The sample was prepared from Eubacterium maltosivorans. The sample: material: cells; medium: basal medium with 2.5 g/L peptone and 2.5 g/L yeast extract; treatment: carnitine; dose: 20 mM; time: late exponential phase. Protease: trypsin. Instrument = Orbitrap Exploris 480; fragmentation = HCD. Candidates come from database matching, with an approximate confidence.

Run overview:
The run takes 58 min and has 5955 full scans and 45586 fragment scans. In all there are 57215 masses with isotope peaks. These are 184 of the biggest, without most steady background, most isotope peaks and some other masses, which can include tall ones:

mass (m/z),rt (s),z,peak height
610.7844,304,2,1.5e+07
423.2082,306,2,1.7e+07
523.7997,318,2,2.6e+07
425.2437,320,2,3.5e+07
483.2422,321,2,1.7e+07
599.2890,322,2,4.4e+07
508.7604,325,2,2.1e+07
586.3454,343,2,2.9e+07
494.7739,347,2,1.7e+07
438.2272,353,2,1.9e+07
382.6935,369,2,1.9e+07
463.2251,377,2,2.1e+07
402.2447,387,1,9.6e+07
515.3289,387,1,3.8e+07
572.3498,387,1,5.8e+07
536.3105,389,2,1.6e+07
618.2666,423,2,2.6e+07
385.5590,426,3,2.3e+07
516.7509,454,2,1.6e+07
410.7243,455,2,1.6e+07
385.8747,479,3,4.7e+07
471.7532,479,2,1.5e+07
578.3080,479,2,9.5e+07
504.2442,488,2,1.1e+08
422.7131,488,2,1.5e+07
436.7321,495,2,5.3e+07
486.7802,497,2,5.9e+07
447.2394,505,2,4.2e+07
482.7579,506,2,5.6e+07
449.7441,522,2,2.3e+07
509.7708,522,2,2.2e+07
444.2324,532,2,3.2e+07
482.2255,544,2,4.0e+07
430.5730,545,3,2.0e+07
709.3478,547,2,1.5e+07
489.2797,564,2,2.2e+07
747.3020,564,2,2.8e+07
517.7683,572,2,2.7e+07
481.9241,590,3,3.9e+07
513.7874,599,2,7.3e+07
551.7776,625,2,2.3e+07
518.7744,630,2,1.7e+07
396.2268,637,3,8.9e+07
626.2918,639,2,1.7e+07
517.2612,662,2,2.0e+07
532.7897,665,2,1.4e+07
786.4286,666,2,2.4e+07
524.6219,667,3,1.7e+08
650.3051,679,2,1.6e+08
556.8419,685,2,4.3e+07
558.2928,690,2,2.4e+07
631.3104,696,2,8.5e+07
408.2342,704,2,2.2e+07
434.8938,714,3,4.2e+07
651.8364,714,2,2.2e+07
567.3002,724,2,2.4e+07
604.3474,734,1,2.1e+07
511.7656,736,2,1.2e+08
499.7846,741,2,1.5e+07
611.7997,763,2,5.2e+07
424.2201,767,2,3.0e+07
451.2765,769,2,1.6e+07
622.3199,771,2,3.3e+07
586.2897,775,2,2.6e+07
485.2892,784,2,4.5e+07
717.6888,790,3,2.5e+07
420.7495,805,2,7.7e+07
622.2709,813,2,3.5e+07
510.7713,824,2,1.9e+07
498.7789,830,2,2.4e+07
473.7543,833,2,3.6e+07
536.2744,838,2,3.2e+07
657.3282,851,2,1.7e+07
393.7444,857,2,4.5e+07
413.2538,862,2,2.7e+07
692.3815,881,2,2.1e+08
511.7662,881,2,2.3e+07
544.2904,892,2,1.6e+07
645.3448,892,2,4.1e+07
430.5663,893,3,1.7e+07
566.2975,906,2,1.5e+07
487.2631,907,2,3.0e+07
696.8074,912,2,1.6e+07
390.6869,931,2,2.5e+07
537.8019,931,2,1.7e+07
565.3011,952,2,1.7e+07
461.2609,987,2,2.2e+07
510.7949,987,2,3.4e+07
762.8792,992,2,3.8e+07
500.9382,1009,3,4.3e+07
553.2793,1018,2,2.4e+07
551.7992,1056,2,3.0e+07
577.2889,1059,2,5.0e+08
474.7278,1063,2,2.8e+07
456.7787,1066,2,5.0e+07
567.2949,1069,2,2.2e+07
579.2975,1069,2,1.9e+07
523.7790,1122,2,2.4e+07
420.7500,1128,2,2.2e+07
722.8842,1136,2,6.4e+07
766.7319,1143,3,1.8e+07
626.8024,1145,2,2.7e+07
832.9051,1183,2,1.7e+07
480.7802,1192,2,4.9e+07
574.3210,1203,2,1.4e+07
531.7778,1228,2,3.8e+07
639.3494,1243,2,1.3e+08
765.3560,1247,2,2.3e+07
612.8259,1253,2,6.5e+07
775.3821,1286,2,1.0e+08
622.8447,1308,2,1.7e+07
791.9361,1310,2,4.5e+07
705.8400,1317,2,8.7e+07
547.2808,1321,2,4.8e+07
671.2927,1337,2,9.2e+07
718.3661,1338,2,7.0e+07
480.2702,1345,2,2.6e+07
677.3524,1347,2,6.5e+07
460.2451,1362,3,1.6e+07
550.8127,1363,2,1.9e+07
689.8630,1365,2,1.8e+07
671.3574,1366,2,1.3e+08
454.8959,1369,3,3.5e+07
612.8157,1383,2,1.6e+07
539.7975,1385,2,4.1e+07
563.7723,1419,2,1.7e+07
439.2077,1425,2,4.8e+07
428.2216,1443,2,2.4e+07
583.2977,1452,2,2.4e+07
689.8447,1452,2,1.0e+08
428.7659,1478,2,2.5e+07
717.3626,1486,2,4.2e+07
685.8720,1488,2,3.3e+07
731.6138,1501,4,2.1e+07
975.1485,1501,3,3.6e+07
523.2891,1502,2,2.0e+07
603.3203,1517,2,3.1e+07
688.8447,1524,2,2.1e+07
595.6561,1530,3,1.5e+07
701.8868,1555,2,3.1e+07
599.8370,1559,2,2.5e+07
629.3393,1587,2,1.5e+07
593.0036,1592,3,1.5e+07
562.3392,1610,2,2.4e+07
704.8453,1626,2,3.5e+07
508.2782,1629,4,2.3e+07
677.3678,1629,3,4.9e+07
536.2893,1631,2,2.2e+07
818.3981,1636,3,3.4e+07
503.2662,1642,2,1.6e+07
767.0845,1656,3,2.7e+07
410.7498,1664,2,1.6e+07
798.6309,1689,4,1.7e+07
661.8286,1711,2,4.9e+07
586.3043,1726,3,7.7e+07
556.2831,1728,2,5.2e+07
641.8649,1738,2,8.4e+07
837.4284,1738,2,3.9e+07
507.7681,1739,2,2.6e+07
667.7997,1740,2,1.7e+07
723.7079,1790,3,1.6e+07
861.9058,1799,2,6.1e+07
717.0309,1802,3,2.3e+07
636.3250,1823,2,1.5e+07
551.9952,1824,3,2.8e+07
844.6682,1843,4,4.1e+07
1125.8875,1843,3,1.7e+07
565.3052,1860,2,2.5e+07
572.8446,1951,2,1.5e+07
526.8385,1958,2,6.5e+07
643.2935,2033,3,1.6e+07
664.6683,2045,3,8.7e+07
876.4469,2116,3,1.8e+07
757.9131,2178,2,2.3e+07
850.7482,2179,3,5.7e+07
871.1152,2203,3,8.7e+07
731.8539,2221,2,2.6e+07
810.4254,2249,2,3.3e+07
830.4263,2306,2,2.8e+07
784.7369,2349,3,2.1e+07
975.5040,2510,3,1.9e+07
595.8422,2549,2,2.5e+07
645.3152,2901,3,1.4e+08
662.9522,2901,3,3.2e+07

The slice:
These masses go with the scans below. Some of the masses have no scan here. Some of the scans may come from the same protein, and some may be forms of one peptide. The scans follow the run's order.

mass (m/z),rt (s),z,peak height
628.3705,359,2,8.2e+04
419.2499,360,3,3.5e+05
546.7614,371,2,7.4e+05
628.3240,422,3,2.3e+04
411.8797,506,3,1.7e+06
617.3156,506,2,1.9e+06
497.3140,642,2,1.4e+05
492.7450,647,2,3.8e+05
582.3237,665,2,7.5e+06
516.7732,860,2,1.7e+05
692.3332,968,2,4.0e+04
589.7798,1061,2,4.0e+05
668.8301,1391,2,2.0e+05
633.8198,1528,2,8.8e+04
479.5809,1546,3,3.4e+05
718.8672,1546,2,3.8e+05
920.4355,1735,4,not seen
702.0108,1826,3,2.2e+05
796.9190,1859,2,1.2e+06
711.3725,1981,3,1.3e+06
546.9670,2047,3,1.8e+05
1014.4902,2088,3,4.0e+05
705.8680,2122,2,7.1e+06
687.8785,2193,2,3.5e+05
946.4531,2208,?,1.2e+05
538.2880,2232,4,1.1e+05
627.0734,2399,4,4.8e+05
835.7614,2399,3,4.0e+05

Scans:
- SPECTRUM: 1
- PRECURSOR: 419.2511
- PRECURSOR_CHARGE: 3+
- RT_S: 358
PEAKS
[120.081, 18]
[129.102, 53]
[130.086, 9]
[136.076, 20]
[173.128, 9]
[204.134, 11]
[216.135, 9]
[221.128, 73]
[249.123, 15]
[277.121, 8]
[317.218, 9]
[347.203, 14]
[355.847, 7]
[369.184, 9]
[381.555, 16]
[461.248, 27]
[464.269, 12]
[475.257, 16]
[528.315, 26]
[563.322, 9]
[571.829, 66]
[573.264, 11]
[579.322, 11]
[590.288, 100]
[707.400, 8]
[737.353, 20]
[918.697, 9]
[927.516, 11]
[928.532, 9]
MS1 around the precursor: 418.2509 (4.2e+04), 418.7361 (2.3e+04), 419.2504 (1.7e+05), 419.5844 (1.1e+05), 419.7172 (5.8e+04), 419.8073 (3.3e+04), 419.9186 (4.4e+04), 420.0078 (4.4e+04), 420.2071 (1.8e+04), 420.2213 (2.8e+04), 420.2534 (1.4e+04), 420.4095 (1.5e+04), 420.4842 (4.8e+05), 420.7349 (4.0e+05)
Possible identities: {"LSKEERPVIGK": "near certain"}
Protein: Phenylalanine--tRNA ligase alpha subunit (pheS, A0A4P9C4T2)
Fragment ions: 571.83 y10++; 129.10 y1-H2O; 528.32 y9++; 381.56 y10+++; 464.27 y8++; 204.13 y2; 927.52 y8; 130.09 y1-NH3; 173.13 a2; 563.32 y10-NH3++; 317.22 y3

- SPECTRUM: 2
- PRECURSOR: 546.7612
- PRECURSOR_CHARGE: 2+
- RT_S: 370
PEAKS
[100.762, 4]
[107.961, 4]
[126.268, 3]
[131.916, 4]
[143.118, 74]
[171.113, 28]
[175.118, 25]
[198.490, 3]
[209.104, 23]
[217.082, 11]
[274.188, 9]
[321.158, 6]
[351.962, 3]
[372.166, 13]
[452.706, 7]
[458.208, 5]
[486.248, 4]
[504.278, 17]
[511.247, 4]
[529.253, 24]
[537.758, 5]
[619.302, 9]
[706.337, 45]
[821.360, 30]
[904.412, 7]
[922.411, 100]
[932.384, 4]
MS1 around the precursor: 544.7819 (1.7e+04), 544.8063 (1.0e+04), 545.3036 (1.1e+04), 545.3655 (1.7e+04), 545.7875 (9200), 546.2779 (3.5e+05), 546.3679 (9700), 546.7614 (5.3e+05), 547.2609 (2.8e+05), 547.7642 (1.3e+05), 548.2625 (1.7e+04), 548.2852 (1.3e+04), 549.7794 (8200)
Possible identities: {"AVTDSDTEVR": "near certain"}
Protein: Tryptophan--tRNA ligase (trpS, A0A4V1GMD9)
Fragment ions: 922.41 y8; 143.12 a2; 706.34 y6; 821.36 y7; 171.11 b2; 175.12 y1; 504.28 y4; 217.08 int. TD; 274.19 y2; 619.30 y5; 452.71 y8-H2O++; 904.41 y8-H2O; 537.76 p-H2O++; 511.25 y9++

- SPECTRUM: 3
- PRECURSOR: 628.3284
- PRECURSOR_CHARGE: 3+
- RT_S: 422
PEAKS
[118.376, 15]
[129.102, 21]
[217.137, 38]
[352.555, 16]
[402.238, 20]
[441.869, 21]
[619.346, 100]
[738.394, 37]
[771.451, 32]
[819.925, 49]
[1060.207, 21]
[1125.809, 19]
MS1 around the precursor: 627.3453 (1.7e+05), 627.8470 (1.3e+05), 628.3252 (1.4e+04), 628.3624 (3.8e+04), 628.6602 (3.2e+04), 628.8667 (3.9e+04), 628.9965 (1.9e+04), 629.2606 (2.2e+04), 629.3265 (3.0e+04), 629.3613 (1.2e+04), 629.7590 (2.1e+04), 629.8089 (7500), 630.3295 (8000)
Possible identities: no confident match

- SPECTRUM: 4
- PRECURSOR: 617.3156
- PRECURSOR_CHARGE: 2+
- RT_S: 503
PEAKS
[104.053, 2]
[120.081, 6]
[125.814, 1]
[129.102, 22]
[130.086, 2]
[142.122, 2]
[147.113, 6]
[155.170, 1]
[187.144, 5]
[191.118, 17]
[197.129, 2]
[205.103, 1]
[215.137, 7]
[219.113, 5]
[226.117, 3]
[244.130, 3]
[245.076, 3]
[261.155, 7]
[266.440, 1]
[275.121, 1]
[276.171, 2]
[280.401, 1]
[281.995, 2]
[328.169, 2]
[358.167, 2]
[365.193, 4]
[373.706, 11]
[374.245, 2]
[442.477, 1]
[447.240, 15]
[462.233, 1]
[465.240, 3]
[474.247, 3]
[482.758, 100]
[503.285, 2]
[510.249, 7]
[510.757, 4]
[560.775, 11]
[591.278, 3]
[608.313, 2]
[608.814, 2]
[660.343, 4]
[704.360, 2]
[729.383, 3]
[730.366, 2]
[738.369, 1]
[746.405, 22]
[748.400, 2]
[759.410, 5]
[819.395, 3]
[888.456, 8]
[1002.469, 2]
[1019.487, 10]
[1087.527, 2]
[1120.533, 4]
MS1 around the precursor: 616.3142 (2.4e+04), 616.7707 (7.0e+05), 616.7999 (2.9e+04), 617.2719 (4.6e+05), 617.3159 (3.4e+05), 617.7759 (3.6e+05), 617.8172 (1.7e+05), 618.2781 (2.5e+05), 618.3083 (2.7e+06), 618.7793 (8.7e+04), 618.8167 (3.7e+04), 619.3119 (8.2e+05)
Possible identities: {"ITMEVDRQNK": "near certain"}
Protein: Prephenate dehydrogenase (CPZ25_013970, A0A4P9CC05)
Fragment ions: 129.10 y1-H2O; 560.78 y9++; 1019.49 y8; 888.46 y7; 261.16 y2; 215.14 b2; 510.25 y8++; 147.11 y1; 187.14 a2; 759.41 y6; 1120.53 y9; 660.34 y5; 244.13 y2-NH3; 104.05 immonium M; 328.17 b3-H2O; 1002.47 y8-NH3; 608.81 p-NH3++; 130.09 y1-NH3; 608.31 p-H2O++; 1087.53 b9; 197.13 b2-H2O

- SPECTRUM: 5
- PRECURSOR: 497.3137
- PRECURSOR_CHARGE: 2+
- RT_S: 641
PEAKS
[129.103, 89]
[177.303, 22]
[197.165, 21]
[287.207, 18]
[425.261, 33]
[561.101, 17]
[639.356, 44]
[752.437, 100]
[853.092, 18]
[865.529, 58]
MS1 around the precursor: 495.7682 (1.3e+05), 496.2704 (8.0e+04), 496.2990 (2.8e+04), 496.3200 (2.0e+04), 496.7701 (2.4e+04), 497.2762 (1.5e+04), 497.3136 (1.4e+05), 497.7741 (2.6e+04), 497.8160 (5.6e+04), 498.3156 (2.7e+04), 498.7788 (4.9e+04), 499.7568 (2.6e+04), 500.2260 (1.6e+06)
Possible identities: {"KLLVDHLR": "near certain"}
Protein: Prephenate dehydrogenase (CPZ25_013970, A0A4P9CC05)
Fragment ions: 752.44 y6; 865.53 y7; 639.36 y5; 425.26 y3

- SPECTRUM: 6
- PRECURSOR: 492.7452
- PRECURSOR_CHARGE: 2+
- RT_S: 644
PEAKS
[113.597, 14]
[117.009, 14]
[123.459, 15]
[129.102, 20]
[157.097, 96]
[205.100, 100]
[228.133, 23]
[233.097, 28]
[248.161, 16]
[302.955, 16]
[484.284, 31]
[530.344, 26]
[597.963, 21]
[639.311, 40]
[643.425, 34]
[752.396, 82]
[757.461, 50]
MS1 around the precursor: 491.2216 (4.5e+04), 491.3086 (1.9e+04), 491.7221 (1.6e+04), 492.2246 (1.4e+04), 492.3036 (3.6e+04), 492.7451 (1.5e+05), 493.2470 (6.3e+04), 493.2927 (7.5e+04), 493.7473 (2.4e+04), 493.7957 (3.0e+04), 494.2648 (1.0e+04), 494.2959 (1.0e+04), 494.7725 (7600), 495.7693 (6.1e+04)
Possible identities: {"TMINNYTK": "very likely"}
Protein: DUF1836 domain-containing protein (CPZ25_016650, A0A4P9CBJ0)
Fragment ions: 205.10 a2; 752.40 y6; 639.31 y5; 233.10 b2; 228.13 int. IN; 129.10 y1-H2O; 248.16 y2

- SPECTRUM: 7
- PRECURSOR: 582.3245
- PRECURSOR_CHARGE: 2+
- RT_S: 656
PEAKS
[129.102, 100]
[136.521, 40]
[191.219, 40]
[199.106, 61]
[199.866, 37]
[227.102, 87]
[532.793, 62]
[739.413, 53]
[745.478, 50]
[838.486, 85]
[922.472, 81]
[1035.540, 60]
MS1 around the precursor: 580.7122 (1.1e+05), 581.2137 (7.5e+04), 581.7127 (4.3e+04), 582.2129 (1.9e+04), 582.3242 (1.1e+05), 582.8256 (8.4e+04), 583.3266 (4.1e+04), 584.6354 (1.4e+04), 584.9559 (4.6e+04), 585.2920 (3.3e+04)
Possible identities: {"KLFGENVQTK": "toss-up"}
Protein: Phenylalanine--tRNA ligase alpha subunit (pheS, A0A4P9C4T2), if the peptide is right
Fragment ions: 129.10 y1-H2O; 922.47 y8; 1035.54 y9

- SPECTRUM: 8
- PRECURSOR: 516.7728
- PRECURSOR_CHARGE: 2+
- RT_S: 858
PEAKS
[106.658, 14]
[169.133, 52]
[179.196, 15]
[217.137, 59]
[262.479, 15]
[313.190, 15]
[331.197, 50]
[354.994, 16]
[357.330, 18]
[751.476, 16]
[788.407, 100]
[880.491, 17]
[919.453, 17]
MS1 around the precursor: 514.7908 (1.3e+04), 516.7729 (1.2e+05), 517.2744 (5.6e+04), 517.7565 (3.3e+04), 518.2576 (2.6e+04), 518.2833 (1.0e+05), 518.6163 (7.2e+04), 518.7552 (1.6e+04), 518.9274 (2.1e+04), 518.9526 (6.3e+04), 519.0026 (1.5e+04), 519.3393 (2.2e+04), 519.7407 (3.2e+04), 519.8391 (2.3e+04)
Possible identities: {"IMSLQEPSK": "very likely"}
Protein: Tryptophan--tRNA ligase (trpS, A0A4V1GMD9)
Fragment ions: 788.41 y7; 217.14 a2; 331.20 y3; 919.45 y8; 313.19 y3-H2O

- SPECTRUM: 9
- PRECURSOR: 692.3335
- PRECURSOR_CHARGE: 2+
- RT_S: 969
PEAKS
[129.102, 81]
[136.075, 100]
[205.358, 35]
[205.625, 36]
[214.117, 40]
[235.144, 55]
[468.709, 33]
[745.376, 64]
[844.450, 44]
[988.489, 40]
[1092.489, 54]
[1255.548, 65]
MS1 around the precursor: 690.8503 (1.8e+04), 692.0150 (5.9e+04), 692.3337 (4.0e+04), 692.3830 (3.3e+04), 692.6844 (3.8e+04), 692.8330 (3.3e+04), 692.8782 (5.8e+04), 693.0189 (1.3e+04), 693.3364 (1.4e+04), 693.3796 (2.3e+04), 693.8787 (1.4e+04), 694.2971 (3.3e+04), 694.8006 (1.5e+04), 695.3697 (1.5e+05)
Possible identities: {"KYNVSDEIMER": "toss-up"}
Protein: HD domain-containing protein (CPZ25_003460, A0A4P9C554), if the peptide is right
Fragment ions: 136.08 immonium Y; 1255.55 y10; 1092.49 y9

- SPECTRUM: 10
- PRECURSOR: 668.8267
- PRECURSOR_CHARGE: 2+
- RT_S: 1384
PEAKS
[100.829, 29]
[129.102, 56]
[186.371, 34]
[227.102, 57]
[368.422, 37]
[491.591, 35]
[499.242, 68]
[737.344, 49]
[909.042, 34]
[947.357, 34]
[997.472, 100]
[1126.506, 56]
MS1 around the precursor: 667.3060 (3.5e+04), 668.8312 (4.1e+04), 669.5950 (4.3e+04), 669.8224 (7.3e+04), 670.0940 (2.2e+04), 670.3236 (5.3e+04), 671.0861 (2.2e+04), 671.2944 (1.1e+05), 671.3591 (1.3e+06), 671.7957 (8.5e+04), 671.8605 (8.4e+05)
Possible identities: {"LPEPYFGETGAR": "very likely"}
Protein: Tryptophan--tRNA ligase (trpS, A0A4V1GMD9)
Fragment ions: 997.47 y9; 499.24 y9++; 227.10 int. PE; 1126.51 y10; 737.34 y7

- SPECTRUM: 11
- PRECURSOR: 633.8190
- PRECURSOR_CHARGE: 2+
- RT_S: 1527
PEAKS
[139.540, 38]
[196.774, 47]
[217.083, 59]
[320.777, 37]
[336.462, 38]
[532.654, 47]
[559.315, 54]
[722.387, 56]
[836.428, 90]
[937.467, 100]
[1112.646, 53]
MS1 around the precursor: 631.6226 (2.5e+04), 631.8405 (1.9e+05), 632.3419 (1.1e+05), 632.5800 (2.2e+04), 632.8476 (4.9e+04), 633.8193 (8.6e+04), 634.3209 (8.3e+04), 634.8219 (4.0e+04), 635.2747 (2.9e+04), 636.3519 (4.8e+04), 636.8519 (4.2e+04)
Possible identities: {"DTITLSEGQFR": "very likely"}
Protein: ABC transporter permease (CPZ25_019300, A0A4P9CF39)
Fragment ions: 937.47 y8; 836.43 y7; 217.08 b2

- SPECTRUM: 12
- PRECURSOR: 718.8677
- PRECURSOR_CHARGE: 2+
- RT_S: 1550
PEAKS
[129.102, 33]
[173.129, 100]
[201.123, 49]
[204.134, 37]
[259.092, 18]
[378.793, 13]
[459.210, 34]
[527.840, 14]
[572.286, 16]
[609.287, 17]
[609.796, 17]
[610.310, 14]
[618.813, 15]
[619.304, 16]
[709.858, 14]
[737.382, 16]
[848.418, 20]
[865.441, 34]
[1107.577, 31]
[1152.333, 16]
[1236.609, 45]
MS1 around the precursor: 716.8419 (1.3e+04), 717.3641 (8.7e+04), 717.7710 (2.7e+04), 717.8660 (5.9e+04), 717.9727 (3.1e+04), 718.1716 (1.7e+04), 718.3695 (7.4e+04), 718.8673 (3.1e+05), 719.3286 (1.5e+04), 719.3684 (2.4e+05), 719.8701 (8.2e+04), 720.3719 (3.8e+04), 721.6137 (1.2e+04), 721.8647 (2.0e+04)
Possible identities: {"SLEEIQKEFEGK": "near certain"}
Protein: Tryptophan--tRNA ligase (trpS, A0A4V1GMD9)
Fragment ions: 173.13 a2; 201.12 b2; 1236.61 y10; 204.13 y2; 459.21 b4; 865.44 y7; 129.10 y1-H2O; 1107.58 y9; 848.42 y7-NH3; 259.09 int. EE; 609.29 y5; 737.38 y6; 618.81 y10++; 709.86 p-H2O++

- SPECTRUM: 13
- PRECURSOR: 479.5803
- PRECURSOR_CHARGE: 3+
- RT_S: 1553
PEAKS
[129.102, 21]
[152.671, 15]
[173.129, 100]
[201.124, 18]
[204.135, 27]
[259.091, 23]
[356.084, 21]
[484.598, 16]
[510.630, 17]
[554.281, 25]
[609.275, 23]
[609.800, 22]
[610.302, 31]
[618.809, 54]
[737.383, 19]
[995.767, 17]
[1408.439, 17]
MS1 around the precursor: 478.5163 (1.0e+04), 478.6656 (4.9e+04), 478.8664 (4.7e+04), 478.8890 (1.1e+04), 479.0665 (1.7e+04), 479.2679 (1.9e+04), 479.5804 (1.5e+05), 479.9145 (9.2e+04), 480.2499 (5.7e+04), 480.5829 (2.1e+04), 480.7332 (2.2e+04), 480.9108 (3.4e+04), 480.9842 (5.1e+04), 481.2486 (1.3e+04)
Same neutral mass as scan 12, at another charge and at about the same time. Recurring here: that scan's b2, y2, y6 and y10++.
Possible identities: {"SLEEIQKEFEGK": "very likely"}
Protein: Tryptophan--tRNA ligase (trpS, A0A4V1GMD9)
Fragment ions: 173.13 a2; 618.81 y10++; 610.30 y10-NH3++; 204.14 y2; 259.09 int. EE; 609.80 y10-H2O++; 129.10 y1-H2O; 737.38 y6; 201.12 b2

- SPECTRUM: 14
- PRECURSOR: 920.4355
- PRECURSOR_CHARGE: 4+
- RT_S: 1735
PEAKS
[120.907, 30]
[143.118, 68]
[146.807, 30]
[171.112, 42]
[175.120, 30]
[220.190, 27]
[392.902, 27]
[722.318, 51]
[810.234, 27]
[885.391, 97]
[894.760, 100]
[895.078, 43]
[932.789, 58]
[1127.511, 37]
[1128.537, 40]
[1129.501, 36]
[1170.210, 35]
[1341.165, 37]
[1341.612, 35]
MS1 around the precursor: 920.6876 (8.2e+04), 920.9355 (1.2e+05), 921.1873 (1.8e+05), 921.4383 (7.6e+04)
Possible identities: {"AVTDSDTEVRHDRENKPGVSNLMEIYNC(pam)TTGR": "long shot"}
Protein: Tryptophan--tRNA ligase (trpS, A0A4V1GMD9), if the peptide is right
Fragment ions: 885.39 y7; 143.12 a2; 722.32 y6; 171.11 b2; 1127.51 y9; 1170.21 y30+++; 175.12 y1

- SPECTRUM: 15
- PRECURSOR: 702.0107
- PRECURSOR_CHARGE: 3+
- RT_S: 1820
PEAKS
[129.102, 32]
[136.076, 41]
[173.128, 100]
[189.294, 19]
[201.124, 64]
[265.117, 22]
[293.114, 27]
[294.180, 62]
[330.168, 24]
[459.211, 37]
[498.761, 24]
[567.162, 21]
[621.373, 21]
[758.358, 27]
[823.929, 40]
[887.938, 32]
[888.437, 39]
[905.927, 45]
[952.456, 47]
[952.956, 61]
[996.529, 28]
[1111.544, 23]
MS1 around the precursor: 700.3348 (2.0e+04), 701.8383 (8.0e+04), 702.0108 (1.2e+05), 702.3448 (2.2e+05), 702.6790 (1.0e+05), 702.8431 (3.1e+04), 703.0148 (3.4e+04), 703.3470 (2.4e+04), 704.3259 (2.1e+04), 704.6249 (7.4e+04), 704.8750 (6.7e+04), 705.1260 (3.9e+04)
Relative to scan 12, this peptide measures about 667.29 Da heavier. The peaks in common include scan 12's b2 and b4. Moved by the same mass, divided by the ion's charge: that scan's y10++ to 952.46 (y16++ here).
Possible identities: {"SLEEIQKEFEGKGYGDFK": "toss-up"}
Protein: Tryptophan--tRNA ligase (trpS, A0A4V1GMD9), if the peptide is right
Fragment ions: 173.13 a2; 201.12 b2; 294.18 y2; 952.96 y16++ 13C; 952.46 y16++; 905.93 b16++; 136.08 immonium Y; 888.44 y15++ 13C; 459.21 b4; 887.94 y15++; 129.10 y1-H2O; 758.36 y13-NH3++; 330.17 b3

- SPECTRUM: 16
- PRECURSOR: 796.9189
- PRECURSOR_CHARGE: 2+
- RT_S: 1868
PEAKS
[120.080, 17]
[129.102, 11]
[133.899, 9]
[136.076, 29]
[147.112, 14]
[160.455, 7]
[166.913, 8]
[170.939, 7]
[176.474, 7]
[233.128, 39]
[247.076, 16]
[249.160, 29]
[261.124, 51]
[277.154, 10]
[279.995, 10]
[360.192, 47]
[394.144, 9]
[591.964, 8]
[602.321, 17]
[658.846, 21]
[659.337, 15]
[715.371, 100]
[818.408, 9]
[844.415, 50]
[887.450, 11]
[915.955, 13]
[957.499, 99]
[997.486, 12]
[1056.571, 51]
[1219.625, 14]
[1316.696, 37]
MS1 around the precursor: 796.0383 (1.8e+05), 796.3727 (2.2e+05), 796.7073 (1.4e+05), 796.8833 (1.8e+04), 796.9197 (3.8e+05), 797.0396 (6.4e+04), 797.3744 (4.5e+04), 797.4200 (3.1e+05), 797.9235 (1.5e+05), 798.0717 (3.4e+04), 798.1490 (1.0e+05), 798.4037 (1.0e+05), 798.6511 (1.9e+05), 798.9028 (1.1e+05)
Possible identities: {"YLPYVIEPSLGADR": "very likely"}
Protein: Glycine--tRNA ligase (glyQS, A0A4P9CCK3)
Fragment ions: 715.37 y7; 957.50 y9; 261.12 int. PY; 1056.57 y10; 844.42 y8; 360.19 int. PYV; 233.13 int. PY-CO; 1316.70 y12; 136.08 immonium Y; 249.16 a2; 658.85 y12++; 602.32 int. PYVIE; 1219.63 y11; 277.15 b2

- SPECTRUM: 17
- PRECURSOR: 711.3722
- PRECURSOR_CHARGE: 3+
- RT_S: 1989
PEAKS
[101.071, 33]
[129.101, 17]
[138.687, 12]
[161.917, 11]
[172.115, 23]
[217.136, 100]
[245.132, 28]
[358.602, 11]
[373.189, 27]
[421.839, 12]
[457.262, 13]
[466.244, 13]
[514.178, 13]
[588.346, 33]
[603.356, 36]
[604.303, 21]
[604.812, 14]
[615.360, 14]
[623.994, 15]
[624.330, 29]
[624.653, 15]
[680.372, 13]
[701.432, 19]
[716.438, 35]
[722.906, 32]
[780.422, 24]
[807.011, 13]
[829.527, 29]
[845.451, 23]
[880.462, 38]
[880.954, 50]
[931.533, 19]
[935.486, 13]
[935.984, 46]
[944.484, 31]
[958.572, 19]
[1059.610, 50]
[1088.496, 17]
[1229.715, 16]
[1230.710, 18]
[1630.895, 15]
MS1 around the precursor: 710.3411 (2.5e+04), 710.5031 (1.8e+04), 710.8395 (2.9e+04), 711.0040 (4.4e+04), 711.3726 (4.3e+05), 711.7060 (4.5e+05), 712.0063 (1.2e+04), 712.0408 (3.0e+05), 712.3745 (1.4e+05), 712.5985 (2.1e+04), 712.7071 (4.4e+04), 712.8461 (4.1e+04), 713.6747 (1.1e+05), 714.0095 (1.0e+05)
Possible identities: {"MIQAEDSQGLTEILSNVRK": "near certain"}
Protein: Prephenate dehydrogenase (CPZ25_013970, A0A4P9CC05)
Fragment ions: 217.14 a2; 1059.61 y9; 935.98 y17-NH3++; 880.46 y16++; 603.36 y5; 716.44 y6; 101.07 immonium Q; 722.91 y13++; 944.48 y17++; 829.53 y7; 245.13 b2; 373.19 b3; 780.42 y14++; 958.57 y8; 1230.71 y11 13C; 129.10 y1-H2O; 1229.72 y11; 615.36 y11++; 935.49 y17-H2O++; 457.26 int. LTEI

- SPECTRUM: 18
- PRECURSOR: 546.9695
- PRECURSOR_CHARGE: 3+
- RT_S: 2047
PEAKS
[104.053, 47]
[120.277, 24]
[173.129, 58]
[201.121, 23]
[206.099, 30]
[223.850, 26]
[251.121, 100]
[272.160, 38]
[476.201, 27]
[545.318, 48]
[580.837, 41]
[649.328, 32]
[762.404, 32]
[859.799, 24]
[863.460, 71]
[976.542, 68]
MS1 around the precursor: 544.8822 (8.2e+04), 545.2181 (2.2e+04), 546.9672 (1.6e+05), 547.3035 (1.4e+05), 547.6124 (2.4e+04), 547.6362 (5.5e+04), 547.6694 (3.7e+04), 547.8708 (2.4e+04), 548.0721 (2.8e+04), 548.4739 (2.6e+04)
Possible identities: {"MFTVAILTLSDKGSR": "very likely"}
Protein: MogA/MoaB family molybdenum cofactor biosynthesis protein (CPZ25_005550, A0A4P9C691)
Fragment ions: 251.12 a2; 863.46 y8; 976.54 y9; 545.32 y10++; 104.05 immonium M; 580.84 y11++; 272.16 int. TVA; 649.33 y6

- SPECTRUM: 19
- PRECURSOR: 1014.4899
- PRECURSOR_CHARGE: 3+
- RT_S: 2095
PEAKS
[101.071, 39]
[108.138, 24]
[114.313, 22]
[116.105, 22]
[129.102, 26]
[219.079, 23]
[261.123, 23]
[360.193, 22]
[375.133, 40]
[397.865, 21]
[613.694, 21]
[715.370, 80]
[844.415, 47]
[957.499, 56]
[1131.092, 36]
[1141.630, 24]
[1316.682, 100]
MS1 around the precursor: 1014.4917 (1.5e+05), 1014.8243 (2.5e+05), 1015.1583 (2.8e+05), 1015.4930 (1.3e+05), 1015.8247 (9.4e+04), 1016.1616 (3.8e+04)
Compared with scan 16, this peptide measures about 1448.62 Da heavier. Recurring here: scan 16's y7, y8, y9 and y12.
Possible identities: {"DMQYQDPVTNEKYLPYVIEPSLGADR": "toss-up"}
Protein: Glycine--tRNA ligase (glyQS, A0A4P9CCK3), if the peptide is right
Fragment ions: 1316.68 y12; 715.37 y7; 957.50 y9; 844.42 y8; 375.13 b3; 101.07 immonium Q; 1131.09 y20++; 219.08 a2; 261.12 int. PY; 360.19 int. PYV

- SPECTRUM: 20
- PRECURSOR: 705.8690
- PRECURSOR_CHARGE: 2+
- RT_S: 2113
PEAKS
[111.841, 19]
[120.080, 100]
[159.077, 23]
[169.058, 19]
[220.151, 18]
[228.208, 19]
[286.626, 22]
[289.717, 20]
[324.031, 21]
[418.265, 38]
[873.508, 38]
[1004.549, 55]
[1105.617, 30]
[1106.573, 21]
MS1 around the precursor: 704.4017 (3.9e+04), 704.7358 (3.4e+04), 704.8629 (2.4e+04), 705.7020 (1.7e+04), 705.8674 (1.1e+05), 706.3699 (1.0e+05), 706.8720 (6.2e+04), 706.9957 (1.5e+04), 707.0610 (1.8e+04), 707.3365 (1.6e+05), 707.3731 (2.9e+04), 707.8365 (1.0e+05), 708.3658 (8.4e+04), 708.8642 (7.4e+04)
Possible identities: {"SAFTMNEIVSLAK": "very likely"}
Protein: Glycine--tRNA ligase (glyQS, A0A4P9CCK3)
Fragment ions: 120.08 immonium F; 1004.55 y9; 418.27 y4; 873.51 y8; 159.08 b2

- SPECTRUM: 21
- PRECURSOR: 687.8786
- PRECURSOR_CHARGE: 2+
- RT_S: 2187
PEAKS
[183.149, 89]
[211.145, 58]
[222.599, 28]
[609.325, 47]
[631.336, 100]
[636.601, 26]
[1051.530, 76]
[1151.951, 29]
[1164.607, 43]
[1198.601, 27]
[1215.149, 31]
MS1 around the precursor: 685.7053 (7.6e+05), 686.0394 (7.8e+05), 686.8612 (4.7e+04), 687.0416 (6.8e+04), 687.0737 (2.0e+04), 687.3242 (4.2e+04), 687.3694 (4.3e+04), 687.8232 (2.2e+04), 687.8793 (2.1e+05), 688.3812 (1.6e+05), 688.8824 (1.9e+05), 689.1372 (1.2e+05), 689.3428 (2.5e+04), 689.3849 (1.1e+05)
Possible identities: {"LPIDEVVGYIEK": "very likely"}
Protein: Glycine--tRNA ligase (glyQS, A0A4P9CCK3)
Fragment ions: 631.34 y11++; 183.15 a2; 1051.53 y9; 211.15 b2; 609.33 y5; 1164.61 y10

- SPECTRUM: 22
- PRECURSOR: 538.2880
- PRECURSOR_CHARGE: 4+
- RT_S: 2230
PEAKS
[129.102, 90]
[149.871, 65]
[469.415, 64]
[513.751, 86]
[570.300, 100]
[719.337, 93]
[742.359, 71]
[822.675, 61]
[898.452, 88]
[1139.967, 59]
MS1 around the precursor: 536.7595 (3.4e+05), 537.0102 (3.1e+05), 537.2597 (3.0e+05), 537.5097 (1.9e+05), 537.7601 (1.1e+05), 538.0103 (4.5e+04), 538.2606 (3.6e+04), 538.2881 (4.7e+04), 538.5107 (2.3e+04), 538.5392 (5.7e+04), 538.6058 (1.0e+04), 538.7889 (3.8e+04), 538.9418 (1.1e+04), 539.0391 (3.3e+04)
Possible identities: {"GVLREDLDLILGHPMAGSEK": "toss-up"}
Protein: Prephenate dehydrogenase (CPZ25_013970, A0A4P9CC05), if the peptide is right
Fragment ions: 570.30 y11++; 719.34 y7; 129.10 a2; 898.45 b8; 513.75 y10++

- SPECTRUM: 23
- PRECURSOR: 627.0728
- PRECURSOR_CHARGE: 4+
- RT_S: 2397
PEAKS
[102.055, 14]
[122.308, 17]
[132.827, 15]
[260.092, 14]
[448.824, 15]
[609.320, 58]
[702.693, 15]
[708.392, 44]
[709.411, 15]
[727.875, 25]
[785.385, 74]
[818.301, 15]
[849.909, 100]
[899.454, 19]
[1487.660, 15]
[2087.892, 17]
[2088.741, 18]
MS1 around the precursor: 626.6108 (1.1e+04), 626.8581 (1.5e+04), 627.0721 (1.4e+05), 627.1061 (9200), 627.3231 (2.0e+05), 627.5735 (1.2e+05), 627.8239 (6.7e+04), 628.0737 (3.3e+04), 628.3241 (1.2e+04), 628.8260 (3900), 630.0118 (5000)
Possible identities: {"DRDTMEQVRLPIDEVVGYIEK": "very likely"}
Protein: Glycine--tRNA ligase (glyQS, A0A4P9CCK3)
Fragment ions: 849.91 b14++; 785.39 b13++; 609.32 y5; 708.39 y6; 727.88 b12++; 899.45 b15++; 102.06 immonium E

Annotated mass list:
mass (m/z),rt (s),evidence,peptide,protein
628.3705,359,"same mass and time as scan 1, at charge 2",LSKEERPVIGK,pheS
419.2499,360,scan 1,LSKEERPVIGK,pheS
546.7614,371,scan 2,AVTDSDTEVR,trpS
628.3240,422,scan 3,not assigned,-
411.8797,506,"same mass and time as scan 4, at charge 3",ITMEVDRQNK,Prephenate dehydrogenase (A0A4P9CC05)
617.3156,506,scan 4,ITMEVDRQNK,Prephenate dehydrogenase (A0A4P9CC05)
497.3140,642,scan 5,KLLVDHLR,Prephenate dehydrogenase (A0A4P9CC05)
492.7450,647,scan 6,TMINNYTK,DUF1836 domain-containing protein (A0A4P9CBJ0)
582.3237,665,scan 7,KLFGENVQTK (uncertain),"pheS, if the peptide is right"
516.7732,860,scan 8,IMSLQEPSK,trpS
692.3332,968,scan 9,KYNVSDEIMER (uncertain),"HD domain-containing protein (A0A4P9C554), if the peptide is right"
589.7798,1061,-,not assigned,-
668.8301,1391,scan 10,LPEPYFGETGAR,trpS
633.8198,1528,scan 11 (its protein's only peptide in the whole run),DTITLSEGQFR,ABC transporter permease (A0A4P9CF39) (rests on one peptide)
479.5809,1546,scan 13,SLEEIQKEFEGK,trpS
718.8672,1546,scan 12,SLEEIQKEFEGK,trpS
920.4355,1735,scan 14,AVTDSDTEVRHDRENKPGVSNLMEIYNC(pam)TTGR (only a guess),"trpS, if the peptide is right"
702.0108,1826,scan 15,SLEEIQKEFEGKGYGDFK (uncertain),"trpS, if the peptide is right"
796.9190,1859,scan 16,YLPYVIEPSLGADR,glyQS
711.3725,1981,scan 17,MIQAEDSQGLTEILSNVRK,Prephenate dehydrogenase (A0A4P9CC05)
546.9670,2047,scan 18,MFTVAILTLSDKGSR,MogA/MoaB family molybdenum cofactor biosynthesis protein (A0A4P9C691)
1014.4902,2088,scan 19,DMQYQDPVTNEKYLPYVIEPSLGADR (uncertain),"glyQS, if the peptide is right"
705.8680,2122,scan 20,SAFTMNEIVSLAK,glyQS
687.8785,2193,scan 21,LPIDEVVGYIEK,glyQS
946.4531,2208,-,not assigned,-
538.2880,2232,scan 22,GVLREDLDLILGHPMAGSEK (uncertain),"Prephenate dehydrogenase (A0A4P9CC05), if the peptide is right"
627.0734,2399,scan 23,DRDTMEQVRLPIDEVVGYIEK,glyQS
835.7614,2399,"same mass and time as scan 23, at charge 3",DRDTMEQVRLPIDEVVGYIEK,glyQS

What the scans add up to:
- Scans 2, 8, 10, 12 and 13: 4 peptides of Tryptophan--tRNA ligase (trpS, A0A4V1GMD9). These scans cover residues 177-197, 226-235 and 258-269 of its 334 residues. Scans 14 and 15 may belong here too.
- Scans 4, 5 and 17: 3 peptides of Prephenate dehydrogenase (CPZ25_013970, A0A4P9CC05). These scans cover residues 106-113, 262-280 and 283-292 of its 300 residues. Scan 22 may belong here too.
- Scans 16, 20, 21 and 23: 4 peptides of Glycine--tRNA ligase (glyQS, A0A4P9CCK3). These scans cover residues 2-14, 323-336 and 437-457 of its 461 residues. Scan 19 may belong here too.